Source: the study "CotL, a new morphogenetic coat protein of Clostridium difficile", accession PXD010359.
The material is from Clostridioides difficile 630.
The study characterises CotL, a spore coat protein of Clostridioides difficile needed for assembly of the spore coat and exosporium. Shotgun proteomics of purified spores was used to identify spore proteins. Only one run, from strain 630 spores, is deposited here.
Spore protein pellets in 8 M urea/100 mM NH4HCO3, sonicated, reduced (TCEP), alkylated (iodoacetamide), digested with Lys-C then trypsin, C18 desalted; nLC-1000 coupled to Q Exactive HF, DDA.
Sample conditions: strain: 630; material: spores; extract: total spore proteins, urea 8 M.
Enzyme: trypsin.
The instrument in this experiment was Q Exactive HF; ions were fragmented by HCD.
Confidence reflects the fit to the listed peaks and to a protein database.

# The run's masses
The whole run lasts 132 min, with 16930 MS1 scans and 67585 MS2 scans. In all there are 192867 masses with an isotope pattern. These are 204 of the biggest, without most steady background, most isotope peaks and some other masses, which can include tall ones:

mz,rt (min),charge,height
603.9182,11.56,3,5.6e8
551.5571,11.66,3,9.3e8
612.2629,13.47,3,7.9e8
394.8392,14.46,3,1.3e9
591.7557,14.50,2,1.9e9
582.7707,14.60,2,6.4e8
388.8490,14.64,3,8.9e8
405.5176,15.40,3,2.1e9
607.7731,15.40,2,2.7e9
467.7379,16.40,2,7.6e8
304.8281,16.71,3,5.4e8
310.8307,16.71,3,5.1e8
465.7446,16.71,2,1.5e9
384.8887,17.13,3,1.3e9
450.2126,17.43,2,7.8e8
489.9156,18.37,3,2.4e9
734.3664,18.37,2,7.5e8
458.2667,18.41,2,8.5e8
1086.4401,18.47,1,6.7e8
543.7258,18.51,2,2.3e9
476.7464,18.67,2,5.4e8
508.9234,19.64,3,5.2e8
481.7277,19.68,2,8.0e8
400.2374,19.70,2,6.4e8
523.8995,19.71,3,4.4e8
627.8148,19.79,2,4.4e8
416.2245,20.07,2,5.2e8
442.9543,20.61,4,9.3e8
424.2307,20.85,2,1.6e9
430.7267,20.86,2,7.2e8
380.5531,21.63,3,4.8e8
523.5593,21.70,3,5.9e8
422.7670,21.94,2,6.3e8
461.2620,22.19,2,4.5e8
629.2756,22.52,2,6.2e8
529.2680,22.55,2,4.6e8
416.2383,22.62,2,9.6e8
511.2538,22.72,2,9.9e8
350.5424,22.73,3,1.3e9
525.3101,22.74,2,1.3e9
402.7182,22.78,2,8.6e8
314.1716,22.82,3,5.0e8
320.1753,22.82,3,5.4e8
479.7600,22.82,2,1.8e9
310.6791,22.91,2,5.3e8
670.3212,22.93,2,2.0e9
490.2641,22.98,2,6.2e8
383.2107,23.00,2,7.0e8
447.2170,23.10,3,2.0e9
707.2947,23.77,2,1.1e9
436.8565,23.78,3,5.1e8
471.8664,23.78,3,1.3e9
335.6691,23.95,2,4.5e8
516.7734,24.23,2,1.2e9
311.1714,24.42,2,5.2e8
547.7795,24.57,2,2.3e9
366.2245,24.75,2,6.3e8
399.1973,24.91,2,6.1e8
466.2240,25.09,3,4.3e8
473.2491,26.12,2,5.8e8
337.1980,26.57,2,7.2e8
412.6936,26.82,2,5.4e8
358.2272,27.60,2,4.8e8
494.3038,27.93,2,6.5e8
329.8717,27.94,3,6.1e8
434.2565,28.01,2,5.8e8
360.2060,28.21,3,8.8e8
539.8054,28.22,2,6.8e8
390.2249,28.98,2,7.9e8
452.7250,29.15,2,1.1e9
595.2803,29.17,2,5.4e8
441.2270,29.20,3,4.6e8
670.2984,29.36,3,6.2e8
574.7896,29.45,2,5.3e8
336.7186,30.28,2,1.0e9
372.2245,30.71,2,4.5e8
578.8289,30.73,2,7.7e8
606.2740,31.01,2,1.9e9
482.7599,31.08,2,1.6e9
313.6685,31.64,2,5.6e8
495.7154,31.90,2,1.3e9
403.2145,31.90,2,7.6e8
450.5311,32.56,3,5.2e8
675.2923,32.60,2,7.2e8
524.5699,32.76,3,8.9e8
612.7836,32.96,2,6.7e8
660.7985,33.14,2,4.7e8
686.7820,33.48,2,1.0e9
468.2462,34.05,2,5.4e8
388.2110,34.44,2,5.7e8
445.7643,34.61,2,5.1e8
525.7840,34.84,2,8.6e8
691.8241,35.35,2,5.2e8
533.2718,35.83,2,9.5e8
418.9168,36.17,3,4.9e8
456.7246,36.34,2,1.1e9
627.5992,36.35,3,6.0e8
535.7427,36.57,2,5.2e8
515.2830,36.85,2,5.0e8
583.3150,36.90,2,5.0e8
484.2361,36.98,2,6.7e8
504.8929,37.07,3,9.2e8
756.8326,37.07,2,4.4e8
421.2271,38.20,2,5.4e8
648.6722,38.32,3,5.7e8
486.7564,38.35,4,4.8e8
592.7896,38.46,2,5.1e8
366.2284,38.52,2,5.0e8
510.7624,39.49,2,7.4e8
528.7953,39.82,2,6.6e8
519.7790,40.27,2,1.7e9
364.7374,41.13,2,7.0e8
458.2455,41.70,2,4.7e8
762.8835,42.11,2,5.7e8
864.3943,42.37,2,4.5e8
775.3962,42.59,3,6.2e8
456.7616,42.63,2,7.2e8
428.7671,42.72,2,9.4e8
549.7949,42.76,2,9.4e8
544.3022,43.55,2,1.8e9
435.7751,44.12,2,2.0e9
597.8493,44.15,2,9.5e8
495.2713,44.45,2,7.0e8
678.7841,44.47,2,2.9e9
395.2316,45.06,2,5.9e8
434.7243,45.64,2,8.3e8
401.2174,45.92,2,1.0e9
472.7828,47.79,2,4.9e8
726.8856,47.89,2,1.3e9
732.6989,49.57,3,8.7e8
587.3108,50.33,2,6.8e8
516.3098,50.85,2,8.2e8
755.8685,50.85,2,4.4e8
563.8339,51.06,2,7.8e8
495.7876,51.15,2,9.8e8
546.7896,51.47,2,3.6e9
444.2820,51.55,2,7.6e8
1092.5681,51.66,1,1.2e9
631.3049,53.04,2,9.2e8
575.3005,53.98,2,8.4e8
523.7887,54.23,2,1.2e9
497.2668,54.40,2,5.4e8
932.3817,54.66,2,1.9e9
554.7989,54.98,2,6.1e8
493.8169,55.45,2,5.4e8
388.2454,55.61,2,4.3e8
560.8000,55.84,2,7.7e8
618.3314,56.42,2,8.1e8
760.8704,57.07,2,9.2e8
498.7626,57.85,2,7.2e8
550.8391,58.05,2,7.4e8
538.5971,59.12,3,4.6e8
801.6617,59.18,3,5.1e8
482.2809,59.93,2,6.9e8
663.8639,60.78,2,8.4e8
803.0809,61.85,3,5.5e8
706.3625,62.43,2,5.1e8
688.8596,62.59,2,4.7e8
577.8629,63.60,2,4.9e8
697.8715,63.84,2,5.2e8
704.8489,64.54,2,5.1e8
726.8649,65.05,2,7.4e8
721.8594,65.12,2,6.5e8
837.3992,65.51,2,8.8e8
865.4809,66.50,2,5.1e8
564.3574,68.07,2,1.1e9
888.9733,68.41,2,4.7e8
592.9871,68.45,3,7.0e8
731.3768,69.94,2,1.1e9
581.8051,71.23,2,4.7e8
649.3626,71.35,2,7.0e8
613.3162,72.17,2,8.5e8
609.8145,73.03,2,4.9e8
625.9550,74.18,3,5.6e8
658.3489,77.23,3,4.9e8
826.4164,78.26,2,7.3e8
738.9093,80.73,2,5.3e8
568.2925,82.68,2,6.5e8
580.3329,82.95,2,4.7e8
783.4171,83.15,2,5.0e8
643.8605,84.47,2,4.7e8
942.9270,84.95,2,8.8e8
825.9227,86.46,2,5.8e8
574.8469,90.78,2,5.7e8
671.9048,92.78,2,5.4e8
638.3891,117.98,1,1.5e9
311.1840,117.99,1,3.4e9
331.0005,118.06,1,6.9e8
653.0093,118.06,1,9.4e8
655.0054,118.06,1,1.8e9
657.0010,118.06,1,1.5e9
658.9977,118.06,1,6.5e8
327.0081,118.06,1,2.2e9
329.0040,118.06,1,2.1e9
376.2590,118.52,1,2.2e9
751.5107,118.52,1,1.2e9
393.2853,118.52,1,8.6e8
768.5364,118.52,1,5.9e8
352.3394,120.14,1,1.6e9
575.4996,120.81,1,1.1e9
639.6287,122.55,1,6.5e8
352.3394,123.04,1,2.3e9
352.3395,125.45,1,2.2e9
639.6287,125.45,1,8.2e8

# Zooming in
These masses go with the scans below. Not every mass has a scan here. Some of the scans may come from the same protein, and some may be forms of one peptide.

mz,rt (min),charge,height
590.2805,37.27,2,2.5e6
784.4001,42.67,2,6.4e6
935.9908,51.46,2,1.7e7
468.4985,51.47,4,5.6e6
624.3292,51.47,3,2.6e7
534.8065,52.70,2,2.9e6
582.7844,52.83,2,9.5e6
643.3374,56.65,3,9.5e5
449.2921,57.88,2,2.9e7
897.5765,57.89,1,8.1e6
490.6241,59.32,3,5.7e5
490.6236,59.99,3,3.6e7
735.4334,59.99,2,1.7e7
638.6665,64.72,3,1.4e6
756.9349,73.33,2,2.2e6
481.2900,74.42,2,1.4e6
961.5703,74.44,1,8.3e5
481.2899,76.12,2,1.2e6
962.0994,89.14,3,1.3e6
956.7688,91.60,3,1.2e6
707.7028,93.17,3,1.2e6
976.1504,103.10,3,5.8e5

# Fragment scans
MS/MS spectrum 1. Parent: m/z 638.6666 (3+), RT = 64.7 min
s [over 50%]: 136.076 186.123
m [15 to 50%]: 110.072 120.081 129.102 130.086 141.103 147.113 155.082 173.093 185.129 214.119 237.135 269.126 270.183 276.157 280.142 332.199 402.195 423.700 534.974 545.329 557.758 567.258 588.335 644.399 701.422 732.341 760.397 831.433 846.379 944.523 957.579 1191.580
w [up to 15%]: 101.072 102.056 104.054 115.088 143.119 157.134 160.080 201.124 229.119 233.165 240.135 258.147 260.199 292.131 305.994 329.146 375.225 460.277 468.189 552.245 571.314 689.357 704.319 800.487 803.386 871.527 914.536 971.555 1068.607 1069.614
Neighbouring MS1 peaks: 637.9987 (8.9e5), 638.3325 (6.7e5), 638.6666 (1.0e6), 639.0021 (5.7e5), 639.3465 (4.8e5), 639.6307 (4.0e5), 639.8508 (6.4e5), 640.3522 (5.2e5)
Fragment assignments:
- 147.113: y1
- 260.199: y2
- 460.277: y4
- 588.335: y5
- 701.422: y6
- 800.487: y7
- 914.536: y8
- 971.555: y9
- 1068.607: y10
- 280.142: b2
- 846.379: b7
- 423.700: b7++
- 557.758: b10++
- 129.102: y1-H2O
- 130.086: y1-NH3
- 571.314: y5-NH3
- 115.088: a1
- 269.126: internal PGN
- 329.146: internal QEA
- 101.072: imm Q
- 102.056: imm E
- 110.072: imm H
- 1069.614: y10 13C
Best candidate: (+43.01)-VHVHTNDPGNVLQEALK
Confidence in the match: fair

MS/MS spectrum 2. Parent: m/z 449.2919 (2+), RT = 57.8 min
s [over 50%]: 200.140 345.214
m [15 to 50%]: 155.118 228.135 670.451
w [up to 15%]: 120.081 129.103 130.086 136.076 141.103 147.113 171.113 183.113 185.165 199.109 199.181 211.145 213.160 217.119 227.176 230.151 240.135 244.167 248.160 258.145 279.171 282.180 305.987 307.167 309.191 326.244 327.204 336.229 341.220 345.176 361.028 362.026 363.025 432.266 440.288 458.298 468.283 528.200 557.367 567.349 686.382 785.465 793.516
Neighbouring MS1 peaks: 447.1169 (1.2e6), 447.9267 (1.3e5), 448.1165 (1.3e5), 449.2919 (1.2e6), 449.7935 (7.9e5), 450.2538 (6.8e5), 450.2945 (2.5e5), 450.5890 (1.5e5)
Fragment assignments:
- 147.113: y1
- 248.160: y2
- 345.214: y3
- 458.298: y4
- 557.367: y5
- 670.451: y6
- 228.135: b2
- 341.220: b3
- 440.288: b4
- 129.103: y1-H2O
- 130.086: y1-NH3
- 230.151: y2-H2O
- 327.204: y3-H2O
- 200.140: a2
- 171.113: internal PT-CO
- 185.165: internal IV-CO
- 199.109: internal PT
- 199.181: internal II-CO
- 211.145: internal IP
- 213.160: internal IV
- 227.176: internal II
- 326.244: internal IIV
Best candidate: NIIVIPTK
Confidence in the match: firm

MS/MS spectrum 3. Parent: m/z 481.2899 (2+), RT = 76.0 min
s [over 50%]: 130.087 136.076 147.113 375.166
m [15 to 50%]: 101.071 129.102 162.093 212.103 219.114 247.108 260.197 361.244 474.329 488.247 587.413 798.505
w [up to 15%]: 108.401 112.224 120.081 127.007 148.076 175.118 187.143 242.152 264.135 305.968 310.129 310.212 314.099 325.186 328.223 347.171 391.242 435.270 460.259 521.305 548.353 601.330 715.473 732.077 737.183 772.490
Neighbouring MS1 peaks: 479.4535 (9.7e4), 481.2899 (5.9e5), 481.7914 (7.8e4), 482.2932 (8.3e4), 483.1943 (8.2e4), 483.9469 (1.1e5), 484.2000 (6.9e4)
Fragment assignments:
- 147.113: y1
- 260.197: y2
- 361.244: y3
- 474.329: y4
- 587.413: y5
- 715.473: y6
- 772.490: y7
- 247.108: b2
- 375.166: b3
- 488.247: b4
- 601.330: b5
- 129.102: y1-H2O
- 130.087: y1-NH3
- 162.093: a1
- 219.114: a2
- 347.171: a3
- 460.259: a4
- 242.152: internal QL
- 310.212: internal LLT-H2O
- 328.223: internal LLT
- 101.071: imm Q
- 136.076: imm Y
Best candidate: (+26.02)-YGQLLTIK
Confidence in the match: good

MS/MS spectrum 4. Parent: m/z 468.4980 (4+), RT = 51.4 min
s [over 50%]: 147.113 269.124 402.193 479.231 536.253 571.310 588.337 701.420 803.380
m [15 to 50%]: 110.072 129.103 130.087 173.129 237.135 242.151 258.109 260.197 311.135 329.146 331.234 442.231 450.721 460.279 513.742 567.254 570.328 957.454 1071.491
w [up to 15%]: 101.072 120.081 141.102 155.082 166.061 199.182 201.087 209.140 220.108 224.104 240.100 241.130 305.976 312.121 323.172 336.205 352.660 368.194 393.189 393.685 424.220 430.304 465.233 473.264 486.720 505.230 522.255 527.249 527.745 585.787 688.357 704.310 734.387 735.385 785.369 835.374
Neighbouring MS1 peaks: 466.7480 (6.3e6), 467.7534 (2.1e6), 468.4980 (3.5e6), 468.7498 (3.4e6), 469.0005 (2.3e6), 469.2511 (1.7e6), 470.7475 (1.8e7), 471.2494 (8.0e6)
Fragment assignments:
- 147.113: y1
- 260.197: y2
- 331.234: y3
- 460.279: y4
- 588.337: y5
- 701.420: y6
- 237.135: b2
- 336.205: b3
- 473.264: b4
- 688.357: b6
- 803.380: b7
- 402.193: b7++
- 450.721: b8++
- 957.454: b9
- 479.231: b9++
- 1071.491: b10
- 536.253: b10++
- 585.787: b11++
- 129.103: y1-H2O
- 130.087: y1-NH3
- 570.328: y5-H2O
- 571.310: y5-NH3
- 785.369: b7-H2O
- 393.189: b7-H2O++
- 527.249: b10-H2O++
- 527.745: b10-NH3++
- 209.140: a2
- 155.082: internal PG
- 201.087: internal EA
- 240.100: internal QE-H2O
- 242.151: internal LQ
- 258.109: internal QE
- 269.124: internal PGN
- 311.135: internal QEA-H2O
- 329.146: internal QEA
- 368.194: internal PGNV
- 442.231: internal LQEA
- 101.072: imm Q
- 110.072: imm H
Best candidate: VHVHTNDPGNVLQEALK
Confidence in the match: firm

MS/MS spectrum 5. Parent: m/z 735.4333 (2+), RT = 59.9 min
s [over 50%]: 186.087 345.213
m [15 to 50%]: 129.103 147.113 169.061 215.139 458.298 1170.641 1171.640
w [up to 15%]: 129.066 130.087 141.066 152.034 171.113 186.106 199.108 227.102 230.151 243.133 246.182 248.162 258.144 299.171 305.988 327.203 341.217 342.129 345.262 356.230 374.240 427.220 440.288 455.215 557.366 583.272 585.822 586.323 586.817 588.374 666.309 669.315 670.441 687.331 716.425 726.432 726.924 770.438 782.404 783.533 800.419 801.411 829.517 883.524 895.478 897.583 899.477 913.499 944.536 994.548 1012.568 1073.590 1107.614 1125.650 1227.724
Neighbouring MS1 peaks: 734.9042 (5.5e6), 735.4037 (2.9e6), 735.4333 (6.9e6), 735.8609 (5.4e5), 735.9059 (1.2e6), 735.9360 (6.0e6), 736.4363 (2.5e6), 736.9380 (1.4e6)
Against scan 2, this peptide measures about 572.28 Da heavier. The peaks in common include scan 2's y1, y2, y3, y4 and y5. Shifted by that mass: that scan's b2 to 800.419 (b7 here), b3 to 913.499 (b8 here), b4 to 1012.568 (b9 here).
Fragment assignments:
- 147.113: y1
- 248.162: y2
- 345.213: y3
- 458.298: y4
- 557.366: y5
- 783.533: y7
- 897.583: y8
- 1227.724: y11
- 243.133: b2
- 687.331: b6
- 800.419: b7
- 913.499: b8
- 1012.568: b9
- 1125.650: b10
- 129.103: y1-H2O
- 130.087: y1-NH3
- 230.151: y2-H2O
- 327.203: y3-H2O
- 440.288: y4-H2O
- 669.315: b6-H2O
- 782.404: b7-H2O
- 895.478: b8-H2O
- 994.548: b9-H2O
- 215.139: a2
- 726.432: p-H2O++
- 726.924: p-NH3++
- 171.113: internal PT-CO
- 199.108: internal PT
- 341.217: internal NII
- 356.230: internal KNI
Best candidate: ELSDKNIIVIPTK
Confidence in the match: firm
Likely also present: GQIPEDIQTIQVK (2+), giving b2 186.087, y2 246.182, b3 299.171, y3 374.240, y5 588.374, y6 716.425, y7 829.517, y8 944.536, y9 1073.590, y10 1170.641

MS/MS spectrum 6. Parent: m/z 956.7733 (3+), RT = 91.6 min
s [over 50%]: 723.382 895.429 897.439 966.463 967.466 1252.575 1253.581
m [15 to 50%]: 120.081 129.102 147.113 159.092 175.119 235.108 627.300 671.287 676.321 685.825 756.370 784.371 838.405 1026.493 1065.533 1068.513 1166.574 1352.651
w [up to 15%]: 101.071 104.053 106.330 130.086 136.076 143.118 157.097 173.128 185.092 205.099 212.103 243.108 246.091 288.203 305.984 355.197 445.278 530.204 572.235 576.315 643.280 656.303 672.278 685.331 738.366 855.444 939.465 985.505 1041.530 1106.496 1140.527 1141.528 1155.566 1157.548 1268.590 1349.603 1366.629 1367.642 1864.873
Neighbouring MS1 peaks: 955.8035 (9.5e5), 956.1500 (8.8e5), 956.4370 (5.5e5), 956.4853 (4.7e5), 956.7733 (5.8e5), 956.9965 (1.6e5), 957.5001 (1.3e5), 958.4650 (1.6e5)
Fragment assignments:
- 147.113: y1
- 445.278: y4
- 576.315: y5
- 723.382: y6
- 838.405: y7
- 967.466: y8
- 1068.513: y9
- 1252.575: y11
- 1366.629: y12
- 671.287: b6
- 784.371: b7
- 897.439: b8
- 1026.493: b9
- 1140.527: b11
- 1268.590: b12
- 685.331: b13++
- 129.102: y1-H2O
- 130.086: y1-NH3
- 1349.603: y12-NH3
- 1367.642: y25-NH3++
- 676.321: b13-H2O++
- 235.108: a2
- 643.280: a6
- 756.370: a7
- 157.097: internal GV
- 185.092: internal PS
- 205.099: internal FG
- 212.103: internal NP
- 243.108: internal GGQ
- 246.091: internal MN
- 101.071: imm Q
- 104.053: imm M
- 120.081: imm F
- 1141.528: b11 13C
- 1253.581: y11 13C
Best candidate: DFGVDHIIEGGQTMNPSTEDFMNAIK isolated at M+2
Confidence in the match: firm

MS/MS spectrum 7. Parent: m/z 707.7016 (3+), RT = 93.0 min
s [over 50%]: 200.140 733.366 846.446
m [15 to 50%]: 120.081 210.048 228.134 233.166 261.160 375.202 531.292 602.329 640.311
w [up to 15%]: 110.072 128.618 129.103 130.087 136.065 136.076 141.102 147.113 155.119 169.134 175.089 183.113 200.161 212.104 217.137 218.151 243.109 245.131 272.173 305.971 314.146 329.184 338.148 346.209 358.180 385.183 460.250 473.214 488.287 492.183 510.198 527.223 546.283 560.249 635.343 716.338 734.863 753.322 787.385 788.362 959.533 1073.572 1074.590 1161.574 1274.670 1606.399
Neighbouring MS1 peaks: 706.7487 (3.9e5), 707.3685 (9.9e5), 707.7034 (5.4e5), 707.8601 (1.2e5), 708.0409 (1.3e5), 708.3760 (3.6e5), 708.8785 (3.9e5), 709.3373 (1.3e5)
Fragment assignments:
- 147.113: y1
- 218.151: y2
- 346.209: y3
- 460.250: y4
- 531.292: y5
- 602.329: y6
- 733.366: y7
- 959.533: y9
- 1073.572: y10
- 228.134: b2
- 375.202: b3
- 488.287: b4
- 635.343: b5
- 846.446: b7
- 1161.574: b10
- 1274.670: b11
- 129.103: y1-H2O
- 130.087: y1-NH3
- 329.184: y3-NH3
- 716.338: y7-NH3
- 734.863: y14-NH3++
- 358.180: b3-NH3
- 200.140: a2
- 212.104: internal PN
- 233.166: internal IF-CO
- 243.109: internal NQ
- 245.131: internal FP
- 261.160: internal IF
- 314.146: internal ANQ
- 385.183: internal AANQ
- 473.214: internal FPNN
- 527.223: internal PNNSN
- 120.081: imm F
Best candidate: NIFIFPNNSNIIMAANQAK isolated at M+1
Confidence in the match: good

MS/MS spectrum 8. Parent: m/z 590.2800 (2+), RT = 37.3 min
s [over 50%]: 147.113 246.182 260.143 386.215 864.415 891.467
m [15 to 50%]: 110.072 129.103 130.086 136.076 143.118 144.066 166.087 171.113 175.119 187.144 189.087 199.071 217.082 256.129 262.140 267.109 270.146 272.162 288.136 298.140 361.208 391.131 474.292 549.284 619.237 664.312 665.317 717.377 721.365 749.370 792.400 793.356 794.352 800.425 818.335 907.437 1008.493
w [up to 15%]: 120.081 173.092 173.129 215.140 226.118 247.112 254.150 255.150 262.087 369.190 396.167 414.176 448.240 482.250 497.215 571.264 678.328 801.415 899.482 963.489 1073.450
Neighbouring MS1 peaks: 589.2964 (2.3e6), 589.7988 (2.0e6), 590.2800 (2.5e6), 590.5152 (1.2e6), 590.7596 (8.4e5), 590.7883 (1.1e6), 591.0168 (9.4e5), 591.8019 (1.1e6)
Fragment assignments:
- 147.113: y1
- 246.182: y2
- 361.208: y3
- 474.292: y4
- 717.377: y6
- 864.415: y7
- 963.489: y8
- 482.250: y8++
- 217.082: b2
- 129.103: y1-H2O
- 130.086: y1-NH3
- 899.482: y8-CH4SO
- 199.071: b2-H2O
- 298.140: b3-H2O
- 189.087: a2
- 391.131: internal M(+15.99)NE
Best candidate: DTVM(+15.99)NEIDVK
Confidence in the match: firm

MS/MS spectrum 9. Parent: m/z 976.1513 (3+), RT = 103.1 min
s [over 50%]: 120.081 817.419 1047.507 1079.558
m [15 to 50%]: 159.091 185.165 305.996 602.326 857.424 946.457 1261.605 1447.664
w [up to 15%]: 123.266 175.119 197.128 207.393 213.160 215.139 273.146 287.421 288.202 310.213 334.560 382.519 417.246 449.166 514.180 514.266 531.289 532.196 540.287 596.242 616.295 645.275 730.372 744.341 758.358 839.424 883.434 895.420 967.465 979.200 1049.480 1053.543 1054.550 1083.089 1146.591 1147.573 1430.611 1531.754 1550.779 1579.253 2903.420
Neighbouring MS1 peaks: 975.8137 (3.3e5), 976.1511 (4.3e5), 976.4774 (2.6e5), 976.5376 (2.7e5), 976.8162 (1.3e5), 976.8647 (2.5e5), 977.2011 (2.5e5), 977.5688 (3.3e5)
Fragment assignments:
- 175.119: y1
- 288.202: y2
- 417.246: y3
- 531.289: y4
- 602.326: y5
- 817.419: y7
- 946.457: y8
- 1047.507: y9
- 1261.605: y11
- 1447.664: y13
- 213.160: b2
- 744.341: b7
- 857.424: b8
- 514.266: y4-NH3
- 839.424: b8-H2O
- 1053.543: b10-H2O
- 185.165: a2
- 197.128: internal IT-H2O
- 215.139: internal IT
- 449.166: internal FGED
- 120.081: imm F
- 1054.550: b10-H2O 13C
Best candidate: LVDEDTAIITLFFGEDVTESQANELR isolated at M+1
Confidence in the match: firm

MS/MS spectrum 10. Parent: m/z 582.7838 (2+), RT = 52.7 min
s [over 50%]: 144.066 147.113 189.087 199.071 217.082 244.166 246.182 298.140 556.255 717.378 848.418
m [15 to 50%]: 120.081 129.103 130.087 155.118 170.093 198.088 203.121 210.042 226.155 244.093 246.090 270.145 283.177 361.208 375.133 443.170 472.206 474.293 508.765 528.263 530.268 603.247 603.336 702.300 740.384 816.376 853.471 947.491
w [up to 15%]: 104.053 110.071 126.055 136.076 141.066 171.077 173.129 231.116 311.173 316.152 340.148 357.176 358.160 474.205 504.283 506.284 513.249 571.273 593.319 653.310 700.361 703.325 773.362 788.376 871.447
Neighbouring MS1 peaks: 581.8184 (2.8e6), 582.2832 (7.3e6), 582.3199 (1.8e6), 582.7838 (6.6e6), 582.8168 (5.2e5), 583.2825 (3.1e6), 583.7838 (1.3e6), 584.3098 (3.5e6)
Fragment assignments:
- 147.113: y1
- 246.182: y2
- 361.208: y3
- 474.293: y4
- 603.336: y5
- 717.378: y6
- 848.418: y7
- 947.491: y8
- 217.082: b2
- 316.152: b3
- 129.103: y1-H2O
- 130.087: y1-NH3
- 199.071: b2-H2O
- 298.140: b3-H2O
- 189.087: a2
- 203.121: internal VM-CO
- 231.116: internal VM
- 244.093: internal NE
- 246.090: internal MN
- 340.148: internal EID-H2O
- 357.176: internal NEI
- 358.160: internal EID
- 375.133: internal MNE
- 472.206: internal NEID
- 474.205: internal VMNE
- 104.053: imm M
Best candidate: DTVMNEIDVK isolated at M+1
Confidence in the match: firm

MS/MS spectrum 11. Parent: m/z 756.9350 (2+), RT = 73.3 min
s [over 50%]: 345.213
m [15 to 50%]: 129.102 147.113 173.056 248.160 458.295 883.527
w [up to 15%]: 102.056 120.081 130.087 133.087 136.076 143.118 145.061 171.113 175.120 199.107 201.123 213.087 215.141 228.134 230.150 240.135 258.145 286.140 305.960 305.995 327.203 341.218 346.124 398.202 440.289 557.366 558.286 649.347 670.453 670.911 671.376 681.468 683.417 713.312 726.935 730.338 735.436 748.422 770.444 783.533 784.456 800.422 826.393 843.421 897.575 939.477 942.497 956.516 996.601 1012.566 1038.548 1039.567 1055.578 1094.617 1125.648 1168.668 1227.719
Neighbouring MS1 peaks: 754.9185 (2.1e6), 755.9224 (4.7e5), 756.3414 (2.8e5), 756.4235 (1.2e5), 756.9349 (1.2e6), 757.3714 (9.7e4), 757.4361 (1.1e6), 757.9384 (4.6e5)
Against scan 5, the neutral mass is about 43.00 Da heavier. Shared peaks include scan 5's y1, y2, y3, y4, y5, y7, y8 and y11. Moved by the same mass: that scan's b2 to 286.140, b6 to 730.338, b7 to 843.421, b9 to 1055.578, b10 to 1168.668.
Fragment assignments:
- 147.113: y1
- 248.160: y2
- 345.213: y3
- 458.295: y4
- 557.366: y5
- 670.453: y6
- 783.533: y7
- 897.575: y8
- 1227.719: y11
- 670.911: y12++
- 173.056: b1
- 286.140: b2
- 730.338: b6
- 843.421: b7
- 1055.578: b9
- 1168.668: b10
- 129.102: y1-H2O
- 130.087: y1-NH3
- 230.150: y2-H2O
- 327.203: y3-H2O
- 440.289: y4-H2O
- 713.312: b6-NH3
- 826.393: b7-NH3
- 939.477: b8-NH3
- 1038.548: b9-NH3
- 145.061: a1
- 258.145: a2
- 748.422: p-NH3++
- 171.113: internal PT-CO
- 199.107: internal PT
- 201.123: internal LS
- 228.134: internal NI
- 341.218: internal NII
- 102.056: imm E
Best candidate: (+43.01)-ELSDKNIIVIPTK
Confidence in the match: good

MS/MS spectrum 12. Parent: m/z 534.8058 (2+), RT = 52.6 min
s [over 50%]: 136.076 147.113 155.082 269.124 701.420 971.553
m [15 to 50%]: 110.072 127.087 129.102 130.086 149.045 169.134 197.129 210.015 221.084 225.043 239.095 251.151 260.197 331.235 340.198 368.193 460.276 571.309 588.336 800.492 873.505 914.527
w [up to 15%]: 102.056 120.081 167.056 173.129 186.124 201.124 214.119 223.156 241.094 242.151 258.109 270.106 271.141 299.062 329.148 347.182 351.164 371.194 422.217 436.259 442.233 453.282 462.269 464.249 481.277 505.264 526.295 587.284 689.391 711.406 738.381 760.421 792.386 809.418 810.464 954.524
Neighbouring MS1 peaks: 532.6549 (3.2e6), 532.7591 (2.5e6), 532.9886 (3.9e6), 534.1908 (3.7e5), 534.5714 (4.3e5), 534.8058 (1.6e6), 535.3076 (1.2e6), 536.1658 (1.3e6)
Against scan 4, this peptide measures about 802.37 Da lighter. Shared peaks include scan 4's y1, y2, y3, y4, y5 and y6. Shifted by that mass: scan 4's b9 to 155.082 (b2 here), b10 to 269.124 (b3 here).
Fragment assignments:
- 147.113: y1
- 260.197: y2
- 331.235: y3
- 460.276: y4
- 588.336: y5
- 701.420: y6
- 800.492: y7
- 914.527: y8
- 971.553: y9
- 155.082: b2
- 269.124: b3
- 368.193: b4
- 481.277: b5
- 738.381: b7
- 809.418: b8
- 129.102: y1-H2O
- 130.086: y1-NH3
- 571.309: y5-NH3
- 954.524: y9-NH3
- 351.164: b4-NH3
- 464.249: b5-NH3
- 792.386: b8-NH3
- 127.087: a2
- 340.198: a4
- 453.282: a5
- 526.295: p-NH3++
- 186.124: internal NV-CO
- 214.119: internal NV
- 242.151: internal LQ
- 258.109: internal QE
- 271.141: internal GNV
- 329.148: internal QEA
- 371.194: internal LQE
- 442.233: internal LQEA
- 102.056: imm E
Best candidate: PGNVLQEALK
Confidence in the match: firm

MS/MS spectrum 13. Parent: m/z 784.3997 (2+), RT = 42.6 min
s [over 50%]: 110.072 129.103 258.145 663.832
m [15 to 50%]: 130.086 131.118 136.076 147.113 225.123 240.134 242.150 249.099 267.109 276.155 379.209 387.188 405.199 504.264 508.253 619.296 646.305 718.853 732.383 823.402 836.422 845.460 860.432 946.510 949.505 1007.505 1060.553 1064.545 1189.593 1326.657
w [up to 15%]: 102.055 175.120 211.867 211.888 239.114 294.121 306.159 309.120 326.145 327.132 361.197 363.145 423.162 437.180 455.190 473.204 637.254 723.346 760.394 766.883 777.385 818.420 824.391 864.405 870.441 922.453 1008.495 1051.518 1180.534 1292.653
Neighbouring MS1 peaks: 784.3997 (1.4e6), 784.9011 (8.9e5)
Fragment assignments:
- 147.113: y1
- 276.155: y2
- 405.199: y3
- 504.264: y4
- 619.296: y5
- 732.383: y6
- 845.460: y7
- 946.510: y8
- 1060.553: y9
- 1189.593: y10
- 1326.657: y11
- 663.832: y11++
- 242.150: b2
- 379.209: b3
- 508.253: b4
- 723.346: b6
- 836.422: b7
- 949.505: b8
- 1064.545: b9
- 1292.653: b11
- 129.103: y1-H2O
- 130.086: y1-NH3
- 258.145: y2-H2O
- 387.188: y3-H2O
- 718.853: y12-H2O++
- 225.123: b2-NH3
- 361.197: b3-H2O
- 818.420: b7-H2O
- 239.114: internal HE-CO
- 249.099: internal HE-H2O
- 267.109: internal HE
- 102.055: imm E
- 110.072: imm H
Best candidate: LQHENTLLDVEEK
Confidence in the match: firm

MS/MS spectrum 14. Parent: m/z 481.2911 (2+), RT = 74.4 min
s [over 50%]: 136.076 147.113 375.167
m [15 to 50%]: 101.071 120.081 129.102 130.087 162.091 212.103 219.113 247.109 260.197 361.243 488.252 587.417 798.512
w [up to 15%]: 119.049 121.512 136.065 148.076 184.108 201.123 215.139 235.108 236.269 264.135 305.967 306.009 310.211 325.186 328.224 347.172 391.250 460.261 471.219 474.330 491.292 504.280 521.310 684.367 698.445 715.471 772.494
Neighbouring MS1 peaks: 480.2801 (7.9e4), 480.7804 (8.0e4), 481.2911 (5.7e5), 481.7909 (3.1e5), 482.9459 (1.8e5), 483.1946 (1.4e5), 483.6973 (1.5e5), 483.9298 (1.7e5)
Same precursor as scan 3, but 2 min earlier. Shared peaks include scan 3's b4, y1, y2, y3, y4, y5, y6 and y7.
Fragment assignments:
- 147.113: y1
- 260.197: y2
- 361.243: y3
- 474.330: y4
- 587.417: y5
- 715.471: y6
- 772.494: y7
- 247.109: b2
- 375.167: b3
- 488.252: b4
- 129.102: y1-H2O
- 130.087: y1-NH3
- 698.445: y6-NH3
- 471.219: b4-NH3
- 684.367: b6-H2O
- 162.091: a1
- 219.113: a2
- 347.172: a3
- 215.139: internal LT
- 310.211: internal LLT-H2O
- 328.224: internal LLT
- 101.071: imm Q
- 136.076: imm Y
Best candidate: (+26.02)-YGQLLTIK
Confidence in the match: good

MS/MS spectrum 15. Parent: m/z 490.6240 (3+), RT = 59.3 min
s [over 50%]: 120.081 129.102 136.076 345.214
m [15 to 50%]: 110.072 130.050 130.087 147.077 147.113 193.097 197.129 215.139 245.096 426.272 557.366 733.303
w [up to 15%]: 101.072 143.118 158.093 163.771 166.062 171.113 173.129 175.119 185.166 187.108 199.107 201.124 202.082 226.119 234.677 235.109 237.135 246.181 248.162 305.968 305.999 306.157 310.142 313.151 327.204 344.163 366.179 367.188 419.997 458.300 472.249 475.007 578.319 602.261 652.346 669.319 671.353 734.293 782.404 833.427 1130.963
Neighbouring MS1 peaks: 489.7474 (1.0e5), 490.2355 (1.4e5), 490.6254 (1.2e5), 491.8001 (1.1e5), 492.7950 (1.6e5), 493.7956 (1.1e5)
Same neutral mass as scan 5, at another charge. Recurring here: scan 5's y1, y2, y3, y4 and y5.
Fragment assignments:
- 147.113: y1
- 248.162: y2
- 345.214: y3
- 458.300: y4
- 557.366: y5
- 129.102: y1-H2O
- 130.087: y1-NH3
- 327.204: y3-H2O
- 669.319: b6-H2O
- 782.404: b7-H2O
- 215.139: a2
Best candidate: ELSDKNIIVIPTK
Confidence in the match: firm

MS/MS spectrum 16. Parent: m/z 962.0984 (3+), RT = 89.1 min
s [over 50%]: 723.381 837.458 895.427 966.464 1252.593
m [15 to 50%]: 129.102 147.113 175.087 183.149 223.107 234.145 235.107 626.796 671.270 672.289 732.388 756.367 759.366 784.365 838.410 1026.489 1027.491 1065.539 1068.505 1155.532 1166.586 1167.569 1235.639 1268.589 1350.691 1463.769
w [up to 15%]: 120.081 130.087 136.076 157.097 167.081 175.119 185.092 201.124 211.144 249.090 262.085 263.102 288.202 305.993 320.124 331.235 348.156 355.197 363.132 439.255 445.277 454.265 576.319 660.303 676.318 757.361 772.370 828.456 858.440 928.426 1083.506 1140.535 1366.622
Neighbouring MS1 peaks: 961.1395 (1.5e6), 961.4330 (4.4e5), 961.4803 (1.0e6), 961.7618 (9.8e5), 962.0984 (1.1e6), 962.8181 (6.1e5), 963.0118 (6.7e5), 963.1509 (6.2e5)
Fragment assignments:
- 147.113: y1
- 331.235: y3
- 445.277: y4
- 576.319: y5
- 723.381: y6
- 838.410: y7
- 1068.505: y9
- 1155.532: y10
- 1252.593: y11
- 626.796: y11++
- 263.102: b2
- 320.124: b3
- 671.270: b6
- 784.365: b7
- 1026.489: b9
- 1083.506: b10
- 1140.535: b11
- 1268.589: b12
- 129.102: y1-H2O
- 130.087: y1-NH3
- 676.318: b13-H2O++
- 235.107: a2
- 756.367: a7
- 120.081: imm F
- 1027.491: b9 13C
Best candidate: DFGVDHIIEGGQTM(+15.99)N(+0.98)PSTEDFMNAIK isolated at M+1
Confidence in the match: tentative
Other candidates: DFGVDHIIEGGQTM(+15.99)NPSTEDFMNAIK isolated at M+2 (speculative); DFGVDHIIEGGQ(+0.98)TM(+15.99)NPSTEDFMNAIK isolated at M+1 (speculative)

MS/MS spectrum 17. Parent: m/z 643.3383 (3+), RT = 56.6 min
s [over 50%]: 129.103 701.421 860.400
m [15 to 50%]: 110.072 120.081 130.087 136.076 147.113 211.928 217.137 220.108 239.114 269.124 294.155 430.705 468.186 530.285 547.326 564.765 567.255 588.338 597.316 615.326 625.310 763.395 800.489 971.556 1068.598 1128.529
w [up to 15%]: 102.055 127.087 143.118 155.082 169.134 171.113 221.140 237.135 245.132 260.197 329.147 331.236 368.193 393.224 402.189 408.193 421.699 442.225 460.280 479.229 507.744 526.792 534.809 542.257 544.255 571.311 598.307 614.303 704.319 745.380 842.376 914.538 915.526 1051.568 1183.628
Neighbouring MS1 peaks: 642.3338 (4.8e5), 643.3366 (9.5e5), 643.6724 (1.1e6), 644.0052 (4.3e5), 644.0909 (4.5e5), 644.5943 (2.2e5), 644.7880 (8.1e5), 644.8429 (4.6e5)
Fragment assignments:
- 147.113: y1
- 260.197: y2
- 331.236: y3
- 460.280: y4
- 588.338: y5
- 701.421: y6
- 800.489: y7
- 914.538: y8
- 971.556: y9
- 1068.598: y10
- 534.809: y10++
- 1183.628: y11
- 294.155: b2
- 393.224: b3
- 530.285: b4
- 745.380: b6
- 860.400: b7
- 430.705: b7++
- 479.229: b8++
- 507.744: b9++
- 1128.529: b10
- 564.765: b10++
- 614.303: b11++
- 130.087: y1-NH3
- 571.311: y5-NH3
- 1051.568: y10-NH3
- 842.376: b7-H2O
- 421.699: b7-H2O++
- 129.103: a1
- 127.087: internal PG-CO
- 155.082: internal PG
- 237.135: internal HV
- 239.114: internal HT
- 269.124: internal PGN
- 329.147: internal QEA
- 368.193: internal PGNV
- 468.186: internal HTND
- 102.055: imm E
- 110.072: imm H
Best candidate: (+57.02)-VHVHTNDPGNVLQEALK
Confidence in the match: tentative
Other candidates: VH(+57.02)VHTNDPGNVLQEALK (speculative); VHVH(+57.02)TNDPGNVLQEALK (speculative)

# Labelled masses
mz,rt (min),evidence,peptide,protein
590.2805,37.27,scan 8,DTVM(+15.99)NEIDVK,Phosphatase (Q182P9)
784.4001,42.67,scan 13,LQHENTLLDVEEK,Phosphatase (Q182P9)
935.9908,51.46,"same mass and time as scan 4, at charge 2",VHVHTNDPGNVLQEALK,Phosphatase (Q182P9)
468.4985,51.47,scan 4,VHVHTNDPGNVLQEALK,Phosphatase (Q182P9)
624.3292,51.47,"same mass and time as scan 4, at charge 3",VHVHTNDPGNVLQEALK,Phosphatase (Q182P9)
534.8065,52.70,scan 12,PGNVLQEALK,Phosphatase (Q182P9)
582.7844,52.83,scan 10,DTVMNEIDVK isolated at M+1,Phosphatase (Q182P9)
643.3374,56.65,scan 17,(+57.02)-VHVHTNDPGNVLQEALK (only a guess),"Phosphatase (Q182P9), if the peptide is right"
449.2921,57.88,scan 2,NIIVIPTK,Phosphatase (Q182P9)
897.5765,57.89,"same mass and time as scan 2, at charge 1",NIIVIPTK,Phosphatase (Q182P9)
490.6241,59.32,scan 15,ELSDKNIIVIPTK,Phosphatase (Q182P9)
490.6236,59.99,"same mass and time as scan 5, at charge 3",ELSDKNIIVIPTK,Phosphatase (Q182P9)
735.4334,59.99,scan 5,ELSDKNIIVIPTK,Phosphatase (Q182P9)
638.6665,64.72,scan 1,(+43.01)-VHVHTNDPGNVLQEALK (uncertain),"Phosphatase (Q182P9), if the peptide is right"
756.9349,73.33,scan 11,(+43.01)-ELSDKNIIVIPTK,Phosphatase (Q182P9)
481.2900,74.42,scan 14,(+26.02)-YGQLLTIK,Phosphatase (Q182P9)
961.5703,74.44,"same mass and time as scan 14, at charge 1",(+26.02)-YGQLLTIK,Phosphatase (Q182P9)
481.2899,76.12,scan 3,(+26.02)-YGQLLTIK,Phosphatase (Q182P9)
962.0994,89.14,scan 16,DFGVDHIIEGGQTM(+15.99)N(+0.98)PSTEDFMNAIK isolated at M+1 (uncertain),Phosphatase (Q182P9)
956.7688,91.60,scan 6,DFGVDHIIEGGQTMNPSTEDFMNAIK isolated at M+2,Phosphatase (Q182P9)
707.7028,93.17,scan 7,NIFIFPNNSNIIMAANQAK isolated at M+1,Phosphatase (Q182P9)
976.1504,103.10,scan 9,LVDEDTAIITLFFGEDVTESQANELR isolated at M+1,Phosphatase (Q182P9)

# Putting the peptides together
- Scans 2, 3, 4, 5, 6, 7, 8, 9, 10, 11, 12, 13, 14, 15 and 16: 10 peptides of Phosphatase (CD630_25610, Q182P9). These scans cover residues 276-300, 306-318, 349-374, 380-411, 454-463 and 493-518 of its 547 residues. Scans 1 and 17 may belong here too.